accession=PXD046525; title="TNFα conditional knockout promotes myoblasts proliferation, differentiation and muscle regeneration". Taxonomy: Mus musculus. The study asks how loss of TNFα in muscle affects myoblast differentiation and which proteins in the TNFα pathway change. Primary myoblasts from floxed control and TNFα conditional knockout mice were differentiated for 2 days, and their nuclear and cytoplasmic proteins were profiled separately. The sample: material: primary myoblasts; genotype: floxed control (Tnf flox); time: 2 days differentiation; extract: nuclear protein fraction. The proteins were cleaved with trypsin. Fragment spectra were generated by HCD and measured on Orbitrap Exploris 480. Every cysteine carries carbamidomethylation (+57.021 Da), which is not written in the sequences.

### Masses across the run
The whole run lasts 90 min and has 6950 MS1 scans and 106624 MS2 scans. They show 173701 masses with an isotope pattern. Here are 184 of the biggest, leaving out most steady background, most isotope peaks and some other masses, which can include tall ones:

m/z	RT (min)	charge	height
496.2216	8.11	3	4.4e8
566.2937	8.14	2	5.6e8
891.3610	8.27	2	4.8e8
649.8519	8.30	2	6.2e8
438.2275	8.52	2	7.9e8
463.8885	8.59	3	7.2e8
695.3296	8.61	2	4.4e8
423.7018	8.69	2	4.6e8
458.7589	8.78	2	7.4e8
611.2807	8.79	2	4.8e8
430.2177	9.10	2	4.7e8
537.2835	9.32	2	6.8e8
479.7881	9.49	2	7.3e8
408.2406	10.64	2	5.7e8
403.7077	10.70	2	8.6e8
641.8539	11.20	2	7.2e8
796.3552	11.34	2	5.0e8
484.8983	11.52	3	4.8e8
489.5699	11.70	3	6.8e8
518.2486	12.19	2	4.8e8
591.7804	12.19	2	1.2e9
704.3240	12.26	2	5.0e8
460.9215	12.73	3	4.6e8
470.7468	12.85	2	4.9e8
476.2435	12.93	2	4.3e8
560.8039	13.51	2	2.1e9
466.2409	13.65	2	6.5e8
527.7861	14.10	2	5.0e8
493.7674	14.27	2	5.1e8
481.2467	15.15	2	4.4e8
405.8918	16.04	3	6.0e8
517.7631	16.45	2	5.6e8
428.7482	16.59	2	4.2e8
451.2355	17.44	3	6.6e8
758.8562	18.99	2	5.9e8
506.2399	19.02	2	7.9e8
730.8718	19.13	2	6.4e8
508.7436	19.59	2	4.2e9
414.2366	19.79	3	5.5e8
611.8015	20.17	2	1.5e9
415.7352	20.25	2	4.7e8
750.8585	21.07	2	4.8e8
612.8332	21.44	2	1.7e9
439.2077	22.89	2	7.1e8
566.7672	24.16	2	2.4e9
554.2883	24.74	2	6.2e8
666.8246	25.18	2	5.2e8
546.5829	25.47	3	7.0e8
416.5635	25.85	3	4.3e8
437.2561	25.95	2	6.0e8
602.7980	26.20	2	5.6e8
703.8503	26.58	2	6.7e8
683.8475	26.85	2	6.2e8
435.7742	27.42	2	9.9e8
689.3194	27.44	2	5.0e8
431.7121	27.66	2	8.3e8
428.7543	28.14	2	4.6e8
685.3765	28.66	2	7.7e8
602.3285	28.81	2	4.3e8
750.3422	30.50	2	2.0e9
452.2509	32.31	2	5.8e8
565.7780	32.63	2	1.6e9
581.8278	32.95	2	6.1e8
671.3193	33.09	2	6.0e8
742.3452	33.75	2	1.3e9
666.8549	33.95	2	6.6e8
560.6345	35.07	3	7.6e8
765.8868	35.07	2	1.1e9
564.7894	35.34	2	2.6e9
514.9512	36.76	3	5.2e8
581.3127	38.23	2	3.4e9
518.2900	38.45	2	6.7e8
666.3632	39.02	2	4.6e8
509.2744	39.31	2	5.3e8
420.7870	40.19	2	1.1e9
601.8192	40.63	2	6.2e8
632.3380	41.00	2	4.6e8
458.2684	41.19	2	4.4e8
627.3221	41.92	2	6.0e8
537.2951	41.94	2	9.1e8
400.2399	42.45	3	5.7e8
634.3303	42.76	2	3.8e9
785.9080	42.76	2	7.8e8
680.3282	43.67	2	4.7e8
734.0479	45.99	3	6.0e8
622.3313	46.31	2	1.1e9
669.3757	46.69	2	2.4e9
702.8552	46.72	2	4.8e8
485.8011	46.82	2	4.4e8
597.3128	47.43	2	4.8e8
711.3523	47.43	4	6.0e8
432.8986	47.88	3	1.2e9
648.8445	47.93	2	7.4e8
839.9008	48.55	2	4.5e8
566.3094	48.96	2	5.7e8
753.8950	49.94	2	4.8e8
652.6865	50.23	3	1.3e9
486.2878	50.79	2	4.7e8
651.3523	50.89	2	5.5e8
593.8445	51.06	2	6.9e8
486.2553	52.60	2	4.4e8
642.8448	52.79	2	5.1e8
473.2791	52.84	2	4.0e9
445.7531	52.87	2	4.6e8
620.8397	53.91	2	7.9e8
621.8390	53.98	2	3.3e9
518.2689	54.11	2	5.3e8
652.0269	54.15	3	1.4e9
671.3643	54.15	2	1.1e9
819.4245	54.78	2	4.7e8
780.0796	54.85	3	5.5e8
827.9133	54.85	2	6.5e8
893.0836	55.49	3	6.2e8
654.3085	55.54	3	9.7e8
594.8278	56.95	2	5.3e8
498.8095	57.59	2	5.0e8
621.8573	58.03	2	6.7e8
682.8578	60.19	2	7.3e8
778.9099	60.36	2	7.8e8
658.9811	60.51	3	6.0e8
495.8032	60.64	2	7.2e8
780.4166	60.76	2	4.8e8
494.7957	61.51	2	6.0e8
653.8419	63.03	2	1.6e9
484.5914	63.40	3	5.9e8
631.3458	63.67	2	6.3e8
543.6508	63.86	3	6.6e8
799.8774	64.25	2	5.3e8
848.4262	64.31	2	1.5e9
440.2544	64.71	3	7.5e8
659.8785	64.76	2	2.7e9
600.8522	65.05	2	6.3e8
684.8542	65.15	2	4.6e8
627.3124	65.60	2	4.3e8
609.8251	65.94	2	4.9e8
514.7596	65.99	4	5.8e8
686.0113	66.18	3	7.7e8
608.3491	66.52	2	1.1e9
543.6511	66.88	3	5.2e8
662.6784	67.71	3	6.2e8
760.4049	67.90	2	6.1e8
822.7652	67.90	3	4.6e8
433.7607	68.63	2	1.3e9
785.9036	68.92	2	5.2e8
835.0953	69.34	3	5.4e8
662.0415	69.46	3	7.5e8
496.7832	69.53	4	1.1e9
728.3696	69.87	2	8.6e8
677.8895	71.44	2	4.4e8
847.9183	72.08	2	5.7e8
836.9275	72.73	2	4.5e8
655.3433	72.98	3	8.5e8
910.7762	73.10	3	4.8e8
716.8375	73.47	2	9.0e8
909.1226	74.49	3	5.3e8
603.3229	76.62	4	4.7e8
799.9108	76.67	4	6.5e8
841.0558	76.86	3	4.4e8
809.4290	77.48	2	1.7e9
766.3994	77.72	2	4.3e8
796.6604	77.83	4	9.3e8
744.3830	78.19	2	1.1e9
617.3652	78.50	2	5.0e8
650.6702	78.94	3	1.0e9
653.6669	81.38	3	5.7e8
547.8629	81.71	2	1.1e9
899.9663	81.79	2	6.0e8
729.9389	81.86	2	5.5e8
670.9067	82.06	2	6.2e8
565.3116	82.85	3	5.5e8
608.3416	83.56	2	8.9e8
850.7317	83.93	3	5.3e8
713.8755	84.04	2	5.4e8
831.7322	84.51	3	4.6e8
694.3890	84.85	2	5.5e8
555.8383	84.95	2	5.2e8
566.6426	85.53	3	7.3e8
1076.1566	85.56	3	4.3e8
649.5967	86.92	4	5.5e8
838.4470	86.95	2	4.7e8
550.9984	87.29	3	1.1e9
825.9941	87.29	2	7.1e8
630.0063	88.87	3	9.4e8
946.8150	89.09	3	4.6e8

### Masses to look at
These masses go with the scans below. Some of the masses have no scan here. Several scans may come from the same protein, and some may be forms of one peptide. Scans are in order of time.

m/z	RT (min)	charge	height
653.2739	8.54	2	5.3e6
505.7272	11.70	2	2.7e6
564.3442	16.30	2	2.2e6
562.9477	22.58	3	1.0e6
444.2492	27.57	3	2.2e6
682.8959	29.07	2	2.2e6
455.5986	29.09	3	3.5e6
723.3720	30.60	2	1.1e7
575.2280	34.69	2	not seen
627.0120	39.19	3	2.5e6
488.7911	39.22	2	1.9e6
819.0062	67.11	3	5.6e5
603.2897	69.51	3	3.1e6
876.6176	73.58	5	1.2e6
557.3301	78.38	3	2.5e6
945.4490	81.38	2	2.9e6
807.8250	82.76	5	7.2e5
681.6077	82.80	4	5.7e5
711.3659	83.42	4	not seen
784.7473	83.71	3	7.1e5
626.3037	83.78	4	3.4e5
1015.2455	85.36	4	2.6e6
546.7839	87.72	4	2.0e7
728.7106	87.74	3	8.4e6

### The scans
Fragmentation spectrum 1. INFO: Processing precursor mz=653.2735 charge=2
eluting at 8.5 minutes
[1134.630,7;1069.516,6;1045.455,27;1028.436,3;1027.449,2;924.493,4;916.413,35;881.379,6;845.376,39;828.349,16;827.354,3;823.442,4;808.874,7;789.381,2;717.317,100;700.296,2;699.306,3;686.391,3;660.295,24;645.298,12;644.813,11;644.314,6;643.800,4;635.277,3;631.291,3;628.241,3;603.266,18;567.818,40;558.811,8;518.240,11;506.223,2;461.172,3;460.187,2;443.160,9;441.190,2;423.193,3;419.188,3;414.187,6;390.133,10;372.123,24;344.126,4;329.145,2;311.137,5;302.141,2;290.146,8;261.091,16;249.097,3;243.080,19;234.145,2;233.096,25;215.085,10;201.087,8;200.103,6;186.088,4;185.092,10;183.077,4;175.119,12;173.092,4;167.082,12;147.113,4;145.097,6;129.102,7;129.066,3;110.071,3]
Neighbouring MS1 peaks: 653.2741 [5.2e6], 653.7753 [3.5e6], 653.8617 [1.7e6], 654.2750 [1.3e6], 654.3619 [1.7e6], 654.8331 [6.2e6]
Top hit: EMEAQGGPSEDR
Confidence: 0.99
Not ruled out: none close
Source protein: pre-mRNA 3' end processing protein WDR33 (Wdr33, Q8K4P0)
Ions assigned:
175.119  y1
290.146  y2
419.188  y3
506.223  y4
660.295  y6
717.317  y7
845.376  y8
423.193  y8²⁺
916.413  y9
1045.455  y10
261.091  b2
390.133  b3
461.172  b4
699.306  y7-H2O
700.296  y7-NH3
828.349  y8-NH3
414.187  y8-H2O²⁺
1027.449  y10-H2O
1028.436  y10-NH3
243.080  b2-H2O
372.123  b3-H2O
443.160  b4-H2O
628.241  b6-H2O
233.096  a2
167.082  int PS-H2O
173.092  int EA-CO
183.077  int EA-H2O
185.092  int PS
186.088  int QG
200.103  int AQ
201.087  int EA
311.137  int EAQ-H2O
329.145  int EAQ
460.187  int MEAQ

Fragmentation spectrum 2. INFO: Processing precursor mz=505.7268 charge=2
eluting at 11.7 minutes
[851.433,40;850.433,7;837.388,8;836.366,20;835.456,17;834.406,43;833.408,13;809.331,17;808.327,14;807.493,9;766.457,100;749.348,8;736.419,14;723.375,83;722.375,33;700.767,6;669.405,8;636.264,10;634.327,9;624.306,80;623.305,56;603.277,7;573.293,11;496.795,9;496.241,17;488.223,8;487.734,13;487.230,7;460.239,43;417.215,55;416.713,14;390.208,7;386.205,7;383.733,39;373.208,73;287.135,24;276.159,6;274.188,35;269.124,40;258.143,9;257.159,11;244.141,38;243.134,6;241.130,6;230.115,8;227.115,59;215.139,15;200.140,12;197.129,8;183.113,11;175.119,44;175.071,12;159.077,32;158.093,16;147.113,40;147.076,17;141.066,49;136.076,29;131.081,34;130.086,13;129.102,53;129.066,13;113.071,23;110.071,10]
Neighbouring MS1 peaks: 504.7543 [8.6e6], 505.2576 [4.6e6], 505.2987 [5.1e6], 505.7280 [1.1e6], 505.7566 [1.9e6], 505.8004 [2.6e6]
Top hit: SSSDMDLQK
Confidence: 0.90
Not ruled out: none close
Source protein: SH3 domain-containing protein 19 (Sh3d19, Q91X43)
Ions assigned:
147.113  y1
634.327  y5
749.348  y6
175.071  b2
129.102  y1-H2O
130.086  y1-NH3
257.159  y2-H2O
258.143  y2-NH3
147.076  a2
Probably co-isolated: GTQVYSPEK [z=2] - b2 159.077, b3 287.135, y3 373.208, b4 386.205, y4 460.239, y5 623.305, y6 722.375, y7 850.433

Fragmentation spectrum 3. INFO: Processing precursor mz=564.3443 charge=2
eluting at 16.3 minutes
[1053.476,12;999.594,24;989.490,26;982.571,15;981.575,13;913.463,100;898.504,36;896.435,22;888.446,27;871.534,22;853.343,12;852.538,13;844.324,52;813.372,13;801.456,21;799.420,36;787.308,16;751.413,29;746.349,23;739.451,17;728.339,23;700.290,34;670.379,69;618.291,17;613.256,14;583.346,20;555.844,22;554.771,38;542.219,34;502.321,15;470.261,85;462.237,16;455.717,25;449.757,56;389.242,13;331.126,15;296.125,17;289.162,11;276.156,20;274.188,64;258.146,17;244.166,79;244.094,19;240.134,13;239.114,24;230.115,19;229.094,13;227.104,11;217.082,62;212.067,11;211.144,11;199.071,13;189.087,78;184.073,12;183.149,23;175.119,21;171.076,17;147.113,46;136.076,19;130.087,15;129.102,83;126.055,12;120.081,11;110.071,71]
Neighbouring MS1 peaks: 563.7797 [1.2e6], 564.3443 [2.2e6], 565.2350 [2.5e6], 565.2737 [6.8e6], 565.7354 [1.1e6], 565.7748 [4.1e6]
Top hit: KQQQILLEK
Confidence: 0.90
Not ruled out: none close
Source protein: Solute carrier family 4 (anion exchanger), member 1, adaptor protein (Slc4a1ap, E9PX68)
Ions assigned:
147.113  y1
276.156  y2
389.242  y3
502.321  y4
871.534  y7
999.594  y8
739.451  b6
852.538  b7
981.575  b8
129.102  y1-H2O
130.087  y1-NH3
258.146  y2-H2O
982.571  y8-NH3
240.134  b2-NH3
555.844  parent-NH3²⁺
Probably co-isolated: SENESLPEPK [z=2] - b2 217.082, y2 244.166, b3 331.126, y4 470.261, y5 583.346, y6 670.379, y7 799.420, y8 913.463

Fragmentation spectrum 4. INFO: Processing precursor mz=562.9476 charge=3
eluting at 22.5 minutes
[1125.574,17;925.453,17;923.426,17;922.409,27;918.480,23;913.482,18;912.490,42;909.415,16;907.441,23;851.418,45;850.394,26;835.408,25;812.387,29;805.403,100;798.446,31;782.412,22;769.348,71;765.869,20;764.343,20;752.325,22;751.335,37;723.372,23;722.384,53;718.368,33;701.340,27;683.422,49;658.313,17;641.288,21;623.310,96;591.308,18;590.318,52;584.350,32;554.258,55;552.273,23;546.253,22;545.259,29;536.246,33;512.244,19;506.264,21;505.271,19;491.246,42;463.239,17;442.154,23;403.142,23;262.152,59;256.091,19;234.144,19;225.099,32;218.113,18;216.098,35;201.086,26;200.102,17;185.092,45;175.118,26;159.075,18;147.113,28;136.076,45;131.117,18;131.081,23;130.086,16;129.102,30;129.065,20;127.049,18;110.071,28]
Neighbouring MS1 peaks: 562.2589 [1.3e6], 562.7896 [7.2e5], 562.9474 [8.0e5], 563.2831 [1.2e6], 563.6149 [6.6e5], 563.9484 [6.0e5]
Top hit: SHESISQLSQVEQSK
Confidence: 0.99
Not ruled out: none close
Source protein: Solute carrier family 4 (anion exchanger), member 1, adaptor protein (Slc4a1ap, E9PX68)
Ions assigned:
147.113  y1
234.144  y2
491.246  y4
590.318  y5
718.368  y6
805.403  y7
918.480  y8
225.099  b2
554.258  b5
641.288  b6
769.348  b7
129.102  y1-H2O
130.086  y1-NH3
701.340  y6-NH3
536.246  b5-H2O
751.335  b7-H2O
752.325  b7-NH3
110.071  H immonium

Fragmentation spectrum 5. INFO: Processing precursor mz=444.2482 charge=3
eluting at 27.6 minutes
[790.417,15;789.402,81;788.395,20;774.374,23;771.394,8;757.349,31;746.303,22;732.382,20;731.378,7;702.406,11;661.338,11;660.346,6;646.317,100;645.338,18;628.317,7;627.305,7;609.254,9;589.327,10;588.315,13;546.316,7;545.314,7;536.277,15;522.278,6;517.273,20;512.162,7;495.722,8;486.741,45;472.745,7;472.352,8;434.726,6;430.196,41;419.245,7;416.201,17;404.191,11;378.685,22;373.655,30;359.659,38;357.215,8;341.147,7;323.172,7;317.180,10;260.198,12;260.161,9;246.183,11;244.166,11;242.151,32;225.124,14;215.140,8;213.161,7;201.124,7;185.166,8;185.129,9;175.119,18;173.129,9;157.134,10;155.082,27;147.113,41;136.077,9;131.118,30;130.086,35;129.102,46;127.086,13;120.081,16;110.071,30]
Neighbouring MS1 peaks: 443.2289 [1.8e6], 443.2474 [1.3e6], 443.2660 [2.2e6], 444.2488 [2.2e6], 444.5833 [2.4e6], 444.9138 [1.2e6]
Top hit: YRECHLLVLK
Confidence: 0.99
Not ruled out: none close
Source protein: CCR4-NOT transcription complex subunit 1 (Cnot1, Q6ZQ08)
Ions assigned:
147.113  y1
260.198  y2
472.352  y4
609.254  b4
746.303  b5
373.655  b5²⁺
430.196  b6²⁺
486.741  b7²⁺
536.277  b8²⁺
129.102  y1-H2O
130.086  y1-NH3
110.071  H immonium
136.077  Y immonium

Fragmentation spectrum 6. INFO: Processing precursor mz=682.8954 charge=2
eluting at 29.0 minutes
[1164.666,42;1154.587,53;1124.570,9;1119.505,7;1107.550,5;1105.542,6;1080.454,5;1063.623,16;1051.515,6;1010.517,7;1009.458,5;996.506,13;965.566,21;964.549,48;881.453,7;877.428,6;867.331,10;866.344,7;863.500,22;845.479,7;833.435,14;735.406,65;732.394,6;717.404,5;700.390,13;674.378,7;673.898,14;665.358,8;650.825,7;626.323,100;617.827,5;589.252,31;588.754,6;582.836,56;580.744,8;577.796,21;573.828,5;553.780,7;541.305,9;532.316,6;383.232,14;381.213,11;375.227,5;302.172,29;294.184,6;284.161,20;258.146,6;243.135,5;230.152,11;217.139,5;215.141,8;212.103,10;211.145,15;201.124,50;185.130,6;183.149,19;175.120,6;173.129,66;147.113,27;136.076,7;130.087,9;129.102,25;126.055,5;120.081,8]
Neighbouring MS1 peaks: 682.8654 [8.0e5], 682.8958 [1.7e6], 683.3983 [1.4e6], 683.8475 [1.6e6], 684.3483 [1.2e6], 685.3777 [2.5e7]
Top hit: TVTVTKPTGVSFK
Confidence: 0.99
Not ruled out: none close
Source protein: CCR4-NOT transcription complex subunit 1 (Cnot1, Q6ZQ08)
Ions assigned:
147.113  y1
294.184  y2
381.213  y3
735.406  y7
863.500  y8
964.549  y9
1063.623  y10
532.316  y10²⁺
1164.666  y11
582.836  y11²⁺
201.124  b2
302.172  b3
129.102  y1-H2O
130.087  y1-NH3
573.828  y11-H2O²⁺
284.161  b3-H2O
383.232  b4-H2O
173.129  a2
674.378  parent-NH3²⁺
230.152  int TK
258.146  int TGV
120.081  F immonium

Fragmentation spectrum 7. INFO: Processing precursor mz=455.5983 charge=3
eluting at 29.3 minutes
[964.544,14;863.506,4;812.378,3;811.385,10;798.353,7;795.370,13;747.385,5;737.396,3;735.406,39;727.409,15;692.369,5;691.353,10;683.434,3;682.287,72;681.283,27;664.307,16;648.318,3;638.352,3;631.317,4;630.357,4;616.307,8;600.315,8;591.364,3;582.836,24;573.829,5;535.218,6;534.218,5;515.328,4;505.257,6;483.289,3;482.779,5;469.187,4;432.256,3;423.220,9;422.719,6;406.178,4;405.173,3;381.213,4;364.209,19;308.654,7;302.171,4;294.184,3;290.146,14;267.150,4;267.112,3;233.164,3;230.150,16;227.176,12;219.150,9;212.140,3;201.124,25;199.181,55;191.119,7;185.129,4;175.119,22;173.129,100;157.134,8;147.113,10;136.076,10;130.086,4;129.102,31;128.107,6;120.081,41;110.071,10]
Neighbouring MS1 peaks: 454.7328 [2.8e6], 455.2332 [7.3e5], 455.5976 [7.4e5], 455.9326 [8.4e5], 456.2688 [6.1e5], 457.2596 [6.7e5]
Same neutral mass as scan 6, at another charge and at about the same time. The peaks in common include scan 6's b3, y1, y2, y3, y7, y8, y9 and y11²⁺.
Top hit: TVTVTKPTGVSFK
Confidence: 0.99
Not ruled out: none close
Source protein: CCR4-NOT transcription complex subunit 1 (Cnot1, Q6ZQ08)
Ions assigned:
147.113  y1
294.184  y2
381.213  y3
638.352  y6
735.406  y7
863.506  y8
432.256  y8²⁺
964.544  y9
482.779  y9²⁺
582.836  y11²⁺
201.124  b2
302.171  b3
129.102  y1-H2O
130.086  y1-NH3
573.829  y11-H2O²⁺
173.129  a2
120.081  F immonium

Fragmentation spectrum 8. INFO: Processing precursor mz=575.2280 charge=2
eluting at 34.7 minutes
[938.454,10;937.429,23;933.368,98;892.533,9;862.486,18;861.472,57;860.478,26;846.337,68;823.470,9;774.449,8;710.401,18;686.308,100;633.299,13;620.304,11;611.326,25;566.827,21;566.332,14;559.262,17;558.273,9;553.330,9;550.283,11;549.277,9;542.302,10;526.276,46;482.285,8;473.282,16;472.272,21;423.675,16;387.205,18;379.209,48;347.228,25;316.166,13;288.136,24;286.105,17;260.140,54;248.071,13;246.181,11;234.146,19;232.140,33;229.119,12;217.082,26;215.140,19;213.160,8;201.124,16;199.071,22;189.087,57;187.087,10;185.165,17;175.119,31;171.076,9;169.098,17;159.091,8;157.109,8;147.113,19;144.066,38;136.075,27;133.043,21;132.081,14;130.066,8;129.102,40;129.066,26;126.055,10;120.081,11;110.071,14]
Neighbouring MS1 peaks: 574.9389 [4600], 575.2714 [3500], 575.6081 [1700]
Top hit: DTSCCFFGR
Confidence: 0.99
Not ruled out: none close
Source protein: Solute carrier family 4 (anion exchanger), member 1, adaptor protein (Slc4a1ap, E9PX68)
Ions assigned:
175.119  y1
232.140  y2
379.209  y3
526.276  y4
686.308  y5
846.337  y6
423.675  y6²⁺
933.368  y7
217.082  b2
157.109  y1-H2O
199.071  b2-H2O
286.105  b3-H2O
189.087  a2
120.081  F immonium
133.043  C(cam) immonium

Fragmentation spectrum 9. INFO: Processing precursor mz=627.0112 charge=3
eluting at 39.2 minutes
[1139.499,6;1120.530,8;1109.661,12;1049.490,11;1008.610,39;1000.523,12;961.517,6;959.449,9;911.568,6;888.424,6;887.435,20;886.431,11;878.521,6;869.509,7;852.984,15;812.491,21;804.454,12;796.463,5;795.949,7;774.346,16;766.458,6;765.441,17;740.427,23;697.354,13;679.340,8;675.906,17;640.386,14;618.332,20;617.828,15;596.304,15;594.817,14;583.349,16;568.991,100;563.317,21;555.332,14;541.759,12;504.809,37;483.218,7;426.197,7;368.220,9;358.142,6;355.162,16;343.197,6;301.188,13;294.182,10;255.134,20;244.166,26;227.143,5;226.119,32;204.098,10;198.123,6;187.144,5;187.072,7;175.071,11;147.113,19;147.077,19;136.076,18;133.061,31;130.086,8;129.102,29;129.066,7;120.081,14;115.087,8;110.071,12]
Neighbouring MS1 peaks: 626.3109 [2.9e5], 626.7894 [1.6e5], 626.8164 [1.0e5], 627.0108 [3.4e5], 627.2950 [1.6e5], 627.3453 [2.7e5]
Top hit: SSPQEAGITPVTKPELPK
Confidence: 0.99
Not ruled out: none close
Source protein: SH3 domain-containing protein 19 (Sh3d19, Q91X43)
Ions assigned:
147.113  y1
244.166  y2
583.349  y5
812.491  y7
911.568  y8
1008.610  y9
504.809  y9²⁺
1109.661  y10
555.332  y10²⁺
640.386  y12²⁺
675.906  y13²⁺
740.427  y14²⁺
804.454  y15²⁺
852.984  y16²⁺
568.991  y16³⁺
175.071  b2
129.102  y1-H2O
130.086  y1-NH3
227.143  y2-NH3
795.949  y15-NH3²⁺
147.077  a2
343.197  int AGIT
355.162  int PQE
426.197  int PQEA
483.218  int PQEAG
596.304  int PQEAGI

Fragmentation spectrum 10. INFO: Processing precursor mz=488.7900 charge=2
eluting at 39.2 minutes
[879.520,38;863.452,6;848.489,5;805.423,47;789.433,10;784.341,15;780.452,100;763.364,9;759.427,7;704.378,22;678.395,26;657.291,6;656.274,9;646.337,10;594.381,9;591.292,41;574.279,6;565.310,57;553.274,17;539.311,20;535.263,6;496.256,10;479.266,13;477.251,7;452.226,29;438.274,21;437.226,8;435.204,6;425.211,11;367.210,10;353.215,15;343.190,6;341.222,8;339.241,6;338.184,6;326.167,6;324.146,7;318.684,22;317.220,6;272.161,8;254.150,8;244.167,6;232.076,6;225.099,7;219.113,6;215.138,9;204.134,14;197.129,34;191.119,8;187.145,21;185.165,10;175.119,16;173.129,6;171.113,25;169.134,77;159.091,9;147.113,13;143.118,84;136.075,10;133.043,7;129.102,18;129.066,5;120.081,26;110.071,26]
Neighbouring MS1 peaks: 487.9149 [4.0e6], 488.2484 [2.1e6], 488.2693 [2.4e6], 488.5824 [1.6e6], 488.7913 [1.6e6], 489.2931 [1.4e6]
Top hit: PVWRPPPK
Confidence: 0.99
Not ruled out: none close
Source protein: SH3 domain-containing protein 19 (Sh3d19, Q91X43)
Ions assigned:
147.113  y1
244.167  y2
341.222  y3
438.274  y4
594.381  y5
780.452  y6
879.520  y7
197.129  b2
539.311  b4
318.684  b5²⁺
367.210  b6²⁺
129.102  y1-H2O
169.134  a2
159.091  W immonium

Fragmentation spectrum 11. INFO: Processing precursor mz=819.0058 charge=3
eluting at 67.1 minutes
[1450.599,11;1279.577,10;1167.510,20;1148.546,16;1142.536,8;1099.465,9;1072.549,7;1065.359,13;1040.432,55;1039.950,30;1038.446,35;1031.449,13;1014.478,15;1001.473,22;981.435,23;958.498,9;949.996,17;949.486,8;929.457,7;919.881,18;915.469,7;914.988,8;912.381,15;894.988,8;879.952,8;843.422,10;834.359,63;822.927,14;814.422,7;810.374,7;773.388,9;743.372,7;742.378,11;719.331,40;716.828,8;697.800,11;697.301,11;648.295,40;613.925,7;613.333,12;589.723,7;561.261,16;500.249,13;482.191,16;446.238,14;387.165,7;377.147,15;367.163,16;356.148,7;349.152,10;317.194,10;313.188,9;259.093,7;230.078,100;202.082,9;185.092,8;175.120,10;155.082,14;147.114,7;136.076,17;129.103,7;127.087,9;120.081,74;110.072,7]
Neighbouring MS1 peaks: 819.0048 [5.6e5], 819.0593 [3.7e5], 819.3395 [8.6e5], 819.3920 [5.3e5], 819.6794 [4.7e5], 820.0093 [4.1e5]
Top hit: DNFPGPDDFGPEEGFDASDEAAR
Confidence: 0.99
Not ruled out: none close
Source protein: pre-mRNA 3' end processing protein WDR33 (Wdr33, Q8K4P0)
Ions assigned:
175.120  y1
317.194  y3
446.238  y4
561.261  y5
648.295  y6
719.331  y7
834.359  y8
981.435  y9
1038.446  y10
1167.510  y11
697.301  y13²⁺
1450.599  y14
1039.950  y20²⁺
230.078  b2
377.147  b3
202.082  a2
349.152  a3
127.087  int PG-CO
155.082  int PG
259.093  int EE
356.148  int PEE
367.163  int PGPD
482.191  int PGPDD
120.081  F immonium
697.800  y13²⁺ iso1

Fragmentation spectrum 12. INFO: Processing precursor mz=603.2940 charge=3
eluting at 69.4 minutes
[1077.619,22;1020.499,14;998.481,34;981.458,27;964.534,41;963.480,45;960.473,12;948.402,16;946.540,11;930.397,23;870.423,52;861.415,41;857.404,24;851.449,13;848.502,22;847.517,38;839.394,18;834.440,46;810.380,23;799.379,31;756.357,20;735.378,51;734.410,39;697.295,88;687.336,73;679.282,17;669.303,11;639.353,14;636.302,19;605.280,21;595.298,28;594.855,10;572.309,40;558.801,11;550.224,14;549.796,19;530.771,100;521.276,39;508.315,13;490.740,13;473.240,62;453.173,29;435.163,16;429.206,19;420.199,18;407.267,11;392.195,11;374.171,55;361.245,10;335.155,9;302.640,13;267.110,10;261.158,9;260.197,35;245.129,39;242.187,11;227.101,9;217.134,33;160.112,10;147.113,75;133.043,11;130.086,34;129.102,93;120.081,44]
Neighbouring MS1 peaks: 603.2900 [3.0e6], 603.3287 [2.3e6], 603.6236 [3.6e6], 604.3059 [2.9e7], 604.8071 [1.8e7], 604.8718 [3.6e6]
Top hit: EHGEPFIQACMTFLK
Confidence: 0.90
Not ruled out: none close
Source protein: CCR4-NOT transcription complex subunit 1 (Cnot1, Q6ZQ08)
Ions assigned:
147.113  y1
260.197  y2
407.267  y3
508.315  y4
639.353  y5
799.379  y6
870.423  y7
998.481  y8
267.110  b2
453.173  b4
550.224  b5
697.295  b6
810.380  b7
129.102  y1-H2O
130.086  y1-NH3
242.187  y2-H2O
981.458  y8-NH3
490.740  y8-H2O²⁺
435.163  b4-H2O
679.282  b6-H2O
669.303  a6
374.171  int EPF
120.081  F immonium
133.043  C(cam) immonium

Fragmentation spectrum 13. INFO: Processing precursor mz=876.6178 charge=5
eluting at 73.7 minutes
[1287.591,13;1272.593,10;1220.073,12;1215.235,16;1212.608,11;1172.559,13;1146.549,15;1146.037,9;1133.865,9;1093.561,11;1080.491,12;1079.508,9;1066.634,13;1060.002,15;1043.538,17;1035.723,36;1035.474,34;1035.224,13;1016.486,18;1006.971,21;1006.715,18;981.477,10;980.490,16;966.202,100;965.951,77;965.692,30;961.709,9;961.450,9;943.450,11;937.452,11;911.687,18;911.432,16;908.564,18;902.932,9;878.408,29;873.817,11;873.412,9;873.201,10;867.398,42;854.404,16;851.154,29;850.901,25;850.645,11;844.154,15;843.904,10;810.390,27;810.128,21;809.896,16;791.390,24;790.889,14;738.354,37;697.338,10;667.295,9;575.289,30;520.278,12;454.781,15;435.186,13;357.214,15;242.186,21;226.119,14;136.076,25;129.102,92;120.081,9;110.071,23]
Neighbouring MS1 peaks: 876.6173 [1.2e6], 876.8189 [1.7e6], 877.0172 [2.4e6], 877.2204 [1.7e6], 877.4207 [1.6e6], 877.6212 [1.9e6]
Top hit: LKDYPQYCQHLASISHFMQFPHHLQEYIEYGQQSR
Confidence: 0.90
Not ruled out: none close
Source protein: CCR4-NOT transcription complex subunit 1 (Cnot1, Q6ZQ08)
Ions assigned:
575.289  y5
738.354  y6
867.398  y7
980.490  y8
1272.593  y10
1016.486  y16²⁺
1146.037  y18²⁺
242.186  b2
357.214  b3
520.278  b4
667.295  b10²⁺
902.932  b15²⁺
1079.508  b26³⁺
1133.865  b27³⁺
850.901  b14-NH3²⁺
1287.591  b21-H2O²⁺
873.201  parent-NH3⁵⁺
110.071  H immonium
120.081  F immonium
136.076  Y immonium

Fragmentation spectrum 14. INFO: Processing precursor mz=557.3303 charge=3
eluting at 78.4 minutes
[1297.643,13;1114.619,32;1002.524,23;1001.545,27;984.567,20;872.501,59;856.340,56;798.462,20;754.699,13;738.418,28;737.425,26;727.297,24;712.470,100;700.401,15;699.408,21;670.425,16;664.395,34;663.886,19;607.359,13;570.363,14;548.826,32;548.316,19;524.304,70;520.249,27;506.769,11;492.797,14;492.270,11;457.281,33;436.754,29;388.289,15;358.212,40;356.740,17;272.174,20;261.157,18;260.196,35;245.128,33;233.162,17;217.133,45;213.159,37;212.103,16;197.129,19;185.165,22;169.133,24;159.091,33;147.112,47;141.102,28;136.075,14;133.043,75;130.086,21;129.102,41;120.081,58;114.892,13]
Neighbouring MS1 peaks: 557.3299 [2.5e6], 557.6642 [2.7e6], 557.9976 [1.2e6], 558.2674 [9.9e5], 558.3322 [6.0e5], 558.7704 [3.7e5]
Top hit: VPFLVLECPNLKLK
Confidence: 0.99
Not ruled out: none close
Source protein: Oligosaccharyltransferase complex subunit OSTC (Ostc, Q78XF5)
Ions assigned:
147.112  y1
260.196  y2
388.289  y3
712.470  y6
356.740  y6²⁺
872.501  y7
436.754  y7²⁺
1001.545  y8
1114.619  y9
607.359  y10²⁺
663.886  y11²⁺
737.425  y12²⁺
524.304  y13³⁺
197.129  b2
457.281  b4
798.462  b7
129.102  y1-H2O
130.086  y1-NH3
492.270  y8-H2O²⁺
169.133  a2
185.165  int LV-CO
212.103  int PN
213.159  int LV
217.133  int PF-CO
245.128  int PF
261.157  int FL
358.212  int PFL
570.363  int PFLVL
699.408  int PFLVLE
120.081  F immonium
133.043  C(cam) immonium

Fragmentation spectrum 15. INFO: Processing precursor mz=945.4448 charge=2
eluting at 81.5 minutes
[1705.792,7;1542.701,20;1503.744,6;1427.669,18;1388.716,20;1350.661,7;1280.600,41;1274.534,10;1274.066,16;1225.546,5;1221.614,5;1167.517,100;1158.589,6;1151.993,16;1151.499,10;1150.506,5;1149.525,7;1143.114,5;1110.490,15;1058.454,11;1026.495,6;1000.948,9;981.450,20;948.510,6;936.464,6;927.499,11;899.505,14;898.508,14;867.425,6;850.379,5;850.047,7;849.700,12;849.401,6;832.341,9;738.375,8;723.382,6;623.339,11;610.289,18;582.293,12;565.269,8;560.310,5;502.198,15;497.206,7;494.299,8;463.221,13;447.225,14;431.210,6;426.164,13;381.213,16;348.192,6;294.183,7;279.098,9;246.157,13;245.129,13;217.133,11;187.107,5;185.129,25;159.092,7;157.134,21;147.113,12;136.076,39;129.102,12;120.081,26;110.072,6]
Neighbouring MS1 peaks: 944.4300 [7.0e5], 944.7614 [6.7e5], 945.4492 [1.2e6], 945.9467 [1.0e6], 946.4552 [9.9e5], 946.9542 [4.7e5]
Top hit: ALYDFLGENEDELSFK
Confidence: 0.99
Not ruled out: none close
Source protein: SH3 domain-containing protein 19 (Sh3d19, Q91X43)
Ions assigned:
147.113  y1
294.183  y2
381.213  y3
494.299  y4
623.339  y5
738.375  y6
867.425  y7
981.450  y8
1110.490  y9
1167.517  y10
1280.600  y11
1427.669  y12
1542.701  y13
1705.792  y14
185.129  b2
348.192  b3
463.221  b4
610.289  b5
723.382  b6
129.102  y1-H2O
849.401  y7-H2O
850.379  y7-NH3
1149.525  y10-H2O
1150.506  y10-NH3
157.134  a2
582.293  a5
279.098  int YD
426.164  int YDF
447.225  int FLGE
120.081  F immonium
136.076  Y immonium

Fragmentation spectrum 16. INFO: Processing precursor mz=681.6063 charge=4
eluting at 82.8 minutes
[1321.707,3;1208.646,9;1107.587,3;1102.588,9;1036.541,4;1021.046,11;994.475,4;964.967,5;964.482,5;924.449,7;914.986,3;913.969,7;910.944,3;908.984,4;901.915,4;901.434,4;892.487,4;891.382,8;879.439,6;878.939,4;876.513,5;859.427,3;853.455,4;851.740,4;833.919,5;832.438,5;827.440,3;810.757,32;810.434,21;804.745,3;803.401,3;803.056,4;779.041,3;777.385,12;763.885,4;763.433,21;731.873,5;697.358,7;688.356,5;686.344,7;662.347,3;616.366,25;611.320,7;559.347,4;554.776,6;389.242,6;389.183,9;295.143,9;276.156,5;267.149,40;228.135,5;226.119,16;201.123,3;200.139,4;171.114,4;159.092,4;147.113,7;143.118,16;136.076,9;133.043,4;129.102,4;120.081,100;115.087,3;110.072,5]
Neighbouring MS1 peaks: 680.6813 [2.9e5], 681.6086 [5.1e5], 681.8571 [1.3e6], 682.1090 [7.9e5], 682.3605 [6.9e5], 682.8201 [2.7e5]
Top hit: FFPQYPDKELHITACLFGGIIEK
Confidence: 0.99
Not ruled out: none close
Source protein: CCR4-NOT transcription complex subunit 1 (Cnot1, Q6ZQ08)
Ions assigned:
147.113  y1
276.156  y2
389.242  y3
559.347  y5
616.366  y6
763.433  y7
876.513  y8
1036.541  y9
1107.587  y10
1208.646  y11
1321.707  y12
914.986  y16²⁺
1021.046  y18²⁺
1102.588  y19²⁺
810.434  y21³⁺
295.143  b2
924.449  b15²⁺
129.102  y1-H2O
267.149  a2
143.118  int GI-CO
171.114  int GI
226.119  int PQ
228.135  int GGI
389.183  int PQY
110.072  H immonium
120.081  F immonium
133.043  C(cam) immonium
136.076  Y immonium

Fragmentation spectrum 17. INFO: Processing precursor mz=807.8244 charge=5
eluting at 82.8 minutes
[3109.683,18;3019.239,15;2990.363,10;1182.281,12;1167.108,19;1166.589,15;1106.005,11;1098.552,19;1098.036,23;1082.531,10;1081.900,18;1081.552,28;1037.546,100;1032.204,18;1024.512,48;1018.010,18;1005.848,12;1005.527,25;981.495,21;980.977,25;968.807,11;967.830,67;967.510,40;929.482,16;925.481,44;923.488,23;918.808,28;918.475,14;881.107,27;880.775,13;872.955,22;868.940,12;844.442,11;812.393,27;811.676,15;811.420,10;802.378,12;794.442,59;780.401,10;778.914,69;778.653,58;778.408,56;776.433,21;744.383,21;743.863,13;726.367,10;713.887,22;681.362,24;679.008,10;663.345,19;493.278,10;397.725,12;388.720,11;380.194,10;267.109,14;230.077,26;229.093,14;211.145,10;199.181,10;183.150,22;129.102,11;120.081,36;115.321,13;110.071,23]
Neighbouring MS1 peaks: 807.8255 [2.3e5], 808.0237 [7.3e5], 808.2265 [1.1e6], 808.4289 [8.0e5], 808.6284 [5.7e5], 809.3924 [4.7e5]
Top hit: HELISTLMPIFLGNHPNSAIILHYAWHGQGQSPSIR
Confidence: 0.90
Not ruled out: none close
Source protein: CCR4-NOT transcription complex subunit 1 (Cnot1, Q6ZQ08)
Ions assigned:
929.482  y9
743.863  y13²⁺
812.393  y14²⁺
868.940  y15²⁺
1166.589  y21²⁺
880.775  y24³⁺
918.475  y25³⁺
967.510  y26³⁺
1037.546  y28³⁺
267.109  b2
380.194  b3
493.278  b4
681.362  b6
794.442  b7
397.725  b7²⁺
925.481  b8
663.345  b6-H2O
776.433  b7-H2O
388.720  b7-H2O²⁺
110.071  H immonium
120.081  F immonium
881.107  y24³⁺ iso1
918.808  y25³⁺ iso1

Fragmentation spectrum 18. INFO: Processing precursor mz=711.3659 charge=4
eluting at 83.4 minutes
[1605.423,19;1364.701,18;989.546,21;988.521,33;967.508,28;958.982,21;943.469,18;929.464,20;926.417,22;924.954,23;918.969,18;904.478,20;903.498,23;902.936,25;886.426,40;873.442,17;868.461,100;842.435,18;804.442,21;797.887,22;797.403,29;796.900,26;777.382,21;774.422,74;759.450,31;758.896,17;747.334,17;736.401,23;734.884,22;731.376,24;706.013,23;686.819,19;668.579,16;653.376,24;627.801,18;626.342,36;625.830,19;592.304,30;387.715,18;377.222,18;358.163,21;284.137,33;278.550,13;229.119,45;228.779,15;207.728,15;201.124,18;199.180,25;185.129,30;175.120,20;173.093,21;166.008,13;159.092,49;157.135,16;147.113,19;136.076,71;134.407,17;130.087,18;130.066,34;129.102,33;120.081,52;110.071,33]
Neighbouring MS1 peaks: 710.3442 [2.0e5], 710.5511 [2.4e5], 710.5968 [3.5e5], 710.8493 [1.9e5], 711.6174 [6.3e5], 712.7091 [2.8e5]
Top hit: VEELKETVKEEFMPWVSQYLVMK
Confidence: 0.90
Not ruled out: none close
Source protein: CCR4-NOT transcription complex subunit 1 (Cnot1, Q6ZQ08)
Ions assigned:
147.113  y1
377.222  y3
653.376  y5
868.461  y7
625.830  y10²⁺
229.119  b2
358.163  b3
731.376  b12²⁺
796.900  b13²⁺
129.102  y1-H2O
130.087  y1-NH3
1364.701  y11-NH3
929.464  b15-H2O²⁺
201.124  a2
120.081  F immonium
136.076  Y immonium
159.092  W immonium
797.403  b13²⁺ iso1

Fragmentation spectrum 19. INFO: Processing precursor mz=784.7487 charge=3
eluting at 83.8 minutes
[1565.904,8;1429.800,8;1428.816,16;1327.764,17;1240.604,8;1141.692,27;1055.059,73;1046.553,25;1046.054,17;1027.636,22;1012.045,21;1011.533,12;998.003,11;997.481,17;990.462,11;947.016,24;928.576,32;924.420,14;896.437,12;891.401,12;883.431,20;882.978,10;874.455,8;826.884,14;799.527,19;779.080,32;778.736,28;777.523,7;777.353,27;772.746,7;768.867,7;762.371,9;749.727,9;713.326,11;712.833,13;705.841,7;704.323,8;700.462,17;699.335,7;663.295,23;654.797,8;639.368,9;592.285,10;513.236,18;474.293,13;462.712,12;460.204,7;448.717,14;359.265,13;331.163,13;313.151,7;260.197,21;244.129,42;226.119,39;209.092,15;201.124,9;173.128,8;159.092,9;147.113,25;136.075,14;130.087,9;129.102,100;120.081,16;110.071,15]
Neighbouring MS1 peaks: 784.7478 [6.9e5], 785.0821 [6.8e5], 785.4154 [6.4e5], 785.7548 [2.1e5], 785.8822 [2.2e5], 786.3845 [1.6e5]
Top hit: DKSEGAQAHTWNVEVLIDVLK
Confidence: 0.99
Not ruled out: none close
Source protein: CCR4-NOT transcription complex subunit 1 (Cnot1, Q6ZQ08)
Ions assigned:
147.113  y1
260.197  y2
359.265  y3
474.293  y4
700.462  y6
799.527  y7
928.576  y8
1027.636  y9
1141.692  y10
1327.764  y11
1428.816  y12
882.978  y15²⁺
947.016  y17²⁺
1011.533  y18²⁺
1055.059  y19²⁺
244.129  b2
331.163  b3
460.204  b4
924.420  b9
462.712  b9²⁺
513.236  b10²⁺
663.295  b12²⁺
712.833  b13²⁺
777.353  b14²⁺
826.884  b15²⁺
883.431  b16²⁺
997.481  b18²⁺
129.102  y1-H2O
130.087  y1-NH3
1046.054  y19-H2O²⁺
1046.553  y19-NH3²⁺
226.119  b2-H2O
313.151  b3-H2O
704.323  b13-NH3²⁺
778.736  parent-H2O³⁺
110.071  H immonium
159.092  W immonium

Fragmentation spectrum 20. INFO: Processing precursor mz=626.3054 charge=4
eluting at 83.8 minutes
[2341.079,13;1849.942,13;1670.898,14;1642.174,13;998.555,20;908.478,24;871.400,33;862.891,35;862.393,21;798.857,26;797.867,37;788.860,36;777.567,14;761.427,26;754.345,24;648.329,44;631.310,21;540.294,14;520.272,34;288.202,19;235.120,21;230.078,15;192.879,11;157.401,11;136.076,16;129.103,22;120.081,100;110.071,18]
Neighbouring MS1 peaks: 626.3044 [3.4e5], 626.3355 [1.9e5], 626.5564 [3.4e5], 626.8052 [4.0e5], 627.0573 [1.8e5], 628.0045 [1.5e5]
Top hit: HPEAMEALRDEIDSFLQSTGQK
Confidence: 0.90
Not ruled out: none close
Source protein: Cytochrome P450 7B1 (Cyp7b1, Q60991)
Ions assigned:
520.272  y5
648.329  y6
761.427  y7
908.478  y8
235.120  b2
754.345  b13²⁺
797.867  b14²⁺
871.400  b15²⁺
129.103  y1-H2O
631.310  y6-NH3
788.860  b14-H2O²⁺
862.393  b15-H2O²⁺
862.891  b15-NH3²⁺
110.071  H immonium
120.081  F immonium

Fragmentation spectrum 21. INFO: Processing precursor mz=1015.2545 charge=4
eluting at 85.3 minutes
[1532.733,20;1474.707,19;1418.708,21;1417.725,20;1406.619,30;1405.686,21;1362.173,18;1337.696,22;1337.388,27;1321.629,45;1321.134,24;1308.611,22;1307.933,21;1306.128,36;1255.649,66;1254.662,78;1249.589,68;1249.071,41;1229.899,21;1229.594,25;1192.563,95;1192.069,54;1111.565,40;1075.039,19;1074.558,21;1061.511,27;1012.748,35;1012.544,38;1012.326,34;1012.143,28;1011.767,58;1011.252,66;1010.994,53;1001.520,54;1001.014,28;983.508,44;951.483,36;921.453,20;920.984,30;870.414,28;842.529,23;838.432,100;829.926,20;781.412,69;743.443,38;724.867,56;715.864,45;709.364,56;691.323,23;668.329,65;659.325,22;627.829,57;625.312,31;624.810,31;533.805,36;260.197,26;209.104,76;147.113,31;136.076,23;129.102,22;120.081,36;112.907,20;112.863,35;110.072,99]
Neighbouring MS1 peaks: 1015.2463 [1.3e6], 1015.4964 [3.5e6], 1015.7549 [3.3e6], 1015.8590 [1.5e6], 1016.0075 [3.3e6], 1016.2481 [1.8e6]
Top hit: HAEGQLSFIQHSLINPEVFCFADYPCHTVATDILK
Confidence: 0.90
Not ruled out: none close
Source protein: CCR4-NOT transcription complex subunit 1 (Cnot1, Q6ZQ08)
Ions assigned:
147.113  y1
260.197  y2
1254.662  y11
627.829  y11²⁺
1417.725  y12
709.364  y12²⁺
1532.733  y13
1192.069  y20²⁺
1249.071  y21²⁺
1362.173  y23²⁺
1405.686  y24²⁺
209.104  b2
870.414  b8
983.508  b9
1111.565  b10
624.810  b11²⁺
668.329  b12²⁺
724.867  b13²⁺
781.412  b14²⁺
838.432  b15²⁺
951.483  b17²⁺
1001.014  b18²⁺
1074.558  b19²⁺
1321.134  b23²⁺
129.102  y1-H2O
659.325  b12-H2O²⁺
715.864  b13-H2O²⁺
829.926  b15-NH3²⁺
1010.994  parent-NH3⁴⁺
110.072  H immonium
120.081  F immonium
136.076  Y immonium
625.312  b11²⁺ iso1
1001.520  b18²⁺ iso1
1011.252  parent-NH3⁴⁺ iso1
1192.563  y20²⁺ iso1
1321.629  b23²⁺ iso1

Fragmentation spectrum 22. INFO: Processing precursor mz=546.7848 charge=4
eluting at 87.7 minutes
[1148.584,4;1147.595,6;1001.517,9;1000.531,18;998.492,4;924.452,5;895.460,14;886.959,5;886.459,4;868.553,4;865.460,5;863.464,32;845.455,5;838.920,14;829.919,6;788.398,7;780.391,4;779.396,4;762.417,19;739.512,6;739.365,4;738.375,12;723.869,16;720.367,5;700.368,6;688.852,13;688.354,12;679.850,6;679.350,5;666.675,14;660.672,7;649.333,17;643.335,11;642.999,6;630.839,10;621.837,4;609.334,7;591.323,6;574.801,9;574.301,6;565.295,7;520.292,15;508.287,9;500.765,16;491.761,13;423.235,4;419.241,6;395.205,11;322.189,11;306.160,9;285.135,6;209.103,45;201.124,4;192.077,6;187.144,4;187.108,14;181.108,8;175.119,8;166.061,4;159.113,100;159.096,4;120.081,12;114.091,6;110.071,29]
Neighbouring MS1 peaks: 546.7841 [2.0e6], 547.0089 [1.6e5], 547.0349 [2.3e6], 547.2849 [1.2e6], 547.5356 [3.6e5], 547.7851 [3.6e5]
Top hit: SVAHITEADLFHTIETLMR
Confidence: 0.99
Not ruled out: none close
Source protein: CCR4-NOT transcription complex subunit 1 (Cnot1, Q6ZQ08)
Ions assigned:
175.119  y1
306.160  y2
419.241  y3
520.292  y4
649.333  y5
762.417  y6
863.464  y7
1000.531  y8
500.765  y8²⁺
1147.595  y9
574.301  y9²⁺
630.839  y10²⁺
688.354  y11²⁺
723.869  y12²⁺
788.398  y13²⁺
838.920  y14²⁺
895.460  y15²⁺
642.999  y16³⁺
666.675  y17³⁺
187.108  b2
395.205  b4
508.287  b5
609.334  b6
738.375  b7
924.452  b9
845.455  y7-H2O
423.235  y7-H2O²⁺
491.761  y8-H2O²⁺
565.295  y9-H2O²⁺
621.837  y10-H2O²⁺
679.350  y11-H2O²⁺
679.850  y11-NH3²⁺
779.396  y13-H2O²⁺
829.919  y14-H2O²⁺
886.459  y15-H2O²⁺
886.959  y15-NH3²⁺
591.323  b6-H2O
720.367  b7-H2O
159.113  a2
181.108  int AH-CO
209.103  int AH
285.135  int FH
322.189  int AHI
110.071  H immonium
120.081  F immonium
574.801  y9²⁺ iso1
643.335  y16³⁺ iso1
688.852  y11²⁺ iso1

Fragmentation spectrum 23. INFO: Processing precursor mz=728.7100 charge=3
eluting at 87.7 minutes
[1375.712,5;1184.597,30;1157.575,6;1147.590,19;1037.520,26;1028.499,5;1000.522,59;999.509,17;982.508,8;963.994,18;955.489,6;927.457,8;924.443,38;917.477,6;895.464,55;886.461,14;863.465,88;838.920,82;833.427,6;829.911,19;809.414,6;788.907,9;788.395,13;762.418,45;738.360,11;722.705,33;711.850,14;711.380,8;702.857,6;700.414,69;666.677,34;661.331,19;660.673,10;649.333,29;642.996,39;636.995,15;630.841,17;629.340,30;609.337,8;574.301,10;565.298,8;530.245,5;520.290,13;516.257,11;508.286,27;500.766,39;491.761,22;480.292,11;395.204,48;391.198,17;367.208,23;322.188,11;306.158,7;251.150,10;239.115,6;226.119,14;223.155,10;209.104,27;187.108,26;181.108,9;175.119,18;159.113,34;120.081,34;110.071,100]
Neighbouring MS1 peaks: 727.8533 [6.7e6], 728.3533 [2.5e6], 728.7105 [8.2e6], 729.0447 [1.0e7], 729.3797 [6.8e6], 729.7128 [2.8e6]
Same neutral mass as scan 22, at another charge and at about the same time. The peaks in common include that scan's y9, y9²⁺, y10²⁺, y13²⁺, y14²⁺, y15²⁺, y16³⁺ and y17³⁺.
Top hit: SVAHITEADLFHTIETLMR
Confidence: 0.99
Not ruled out: none close
Source protein: CCR4-NOT transcription complex subunit 1 (Cnot1, Q6ZQ08)
Ions assigned:
175.119  y1
306.158  y2
520.290  y4
649.333  y5
762.418  y6
863.465  y7
1000.522  y8
500.766  y8²⁺
1147.590  y9
574.301  y9²⁺
630.841  y10²⁺
1375.712  y11
788.395  y13²⁺
838.920  y14²⁺
895.464  y15²⁺
963.994  y16²⁺
642.996  y16³⁺
999.509  y17²⁺
666.677  y17³⁺
187.108  b2
395.204  b4
508.286  b5
609.337  b6
809.414  b8
924.443  b9
1037.520  b10
1184.597  b11
661.331  b12²⁺
711.850  b13²⁺
982.508  y8-H2O
491.761  y8-H2O²⁺
565.298  y9-H2O²⁺
829.911  y14-H2O²⁺
886.461  y15-H2O²⁺
159.113  a2
367.208  a4
480.292  a5
722.705  parent-H2O³⁺
181.108  int AH-CO
209.104  int AH
223.155  int HI-CO
239.115  int HT
251.150  int HI
322.188  int AHI
110.071  H immonium
120.081  F immonium

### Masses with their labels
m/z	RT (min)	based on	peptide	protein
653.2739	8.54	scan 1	EMEAQGGPSEDR	Wdr33
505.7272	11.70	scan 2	SSSDMDLQK	Sh3d19
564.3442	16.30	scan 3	KQQQILLEK	Slc4a1ap
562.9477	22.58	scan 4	SHESISQLSQVEQSK	Slc4a1ap
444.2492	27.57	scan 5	YRECHLLVLK	Cnot1
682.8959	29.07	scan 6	TVTVTKPTGVSFK	Cnot1
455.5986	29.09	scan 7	TVTVTKPTGVSFK	Cnot1
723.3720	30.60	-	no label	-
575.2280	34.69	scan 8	DTSCCFFGR	Slc4a1ap
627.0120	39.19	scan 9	SSPQEAGITPVTKPELPK	Sh3d19
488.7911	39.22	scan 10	PVWRPPPK	Sh3d19
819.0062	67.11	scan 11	DNFPGPDDFGPEEGFDASDEAAR	Wdr33
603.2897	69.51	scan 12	EHGEPFIQACMTFLK	Cnot1
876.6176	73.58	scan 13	LKDYPQYCQHLASISHFMQFPHHLQEYIEYGQQSR	Cnot1
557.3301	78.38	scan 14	VPFLVLECPNLKLK	Ostc
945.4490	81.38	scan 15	ALYDFLGENEDELSFK	Sh3d19
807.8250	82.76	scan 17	HELISTLMPIFLGNHPNSAIILHYAWHGQGQSPSIR	Cnot1
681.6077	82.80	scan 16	FFPQYPDKELHITACLFGGIIEK	Cnot1
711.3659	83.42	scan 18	VEELKETVKEEFMPWVSQYLVMK	Cnot1
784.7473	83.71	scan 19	DKSEGAQAHTWNVEVLIDVLK	Cnot1
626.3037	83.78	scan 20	HPEAMEALRDEIDSFLQSTGQK	Cyp7b1
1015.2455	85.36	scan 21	HAEGQLSFIQHSLINPEVFCFADYPCHTVATDILK	Cnot1
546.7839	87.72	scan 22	SVAHITEADLFHTIETLMR	Cnot1
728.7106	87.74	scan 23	SVAHITEADLFHTIETLMR	Cnot1

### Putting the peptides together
- Scans 1 and 11: 2 peptides of pre-mRNA 3' end processing protein WDR33 (Wdr33, Q8K4P0). These scans cover residues 1115-1137 and 1240-1251 of its 1330 residues.
- Scans 2, 9, 10 and 15: 4 peptides of SH3 domain-containing protein 19 (Sh3d19, Q91X43). These scans cover residues 88-105, 333-340, 366-374 and 736-751 of its 789 residues.
- Scans 3, 4 and 8: 3 peptides of Solute carrier family 4 (anion exchanger), member 1, adaptor protein (Slc4a1ap, E9PX68). These scans cover residues 131-139, 243-251 and 651-665 of its 744 residues.
- Scans 5, 6, 7, 12, 13, 16, 17, 18, 19, 21, 22 and 23: 10 peptides of CCR4-NOT transcription complex subunit 1 (Cnot1, Q6ZQ08). These scans cover residues 326-346, 401-435, 500-535, 607-621, 900-922, 964-998, 1050-1062, 1114-1136, 1683-1692 and 1774-1792 of its 2375 residues.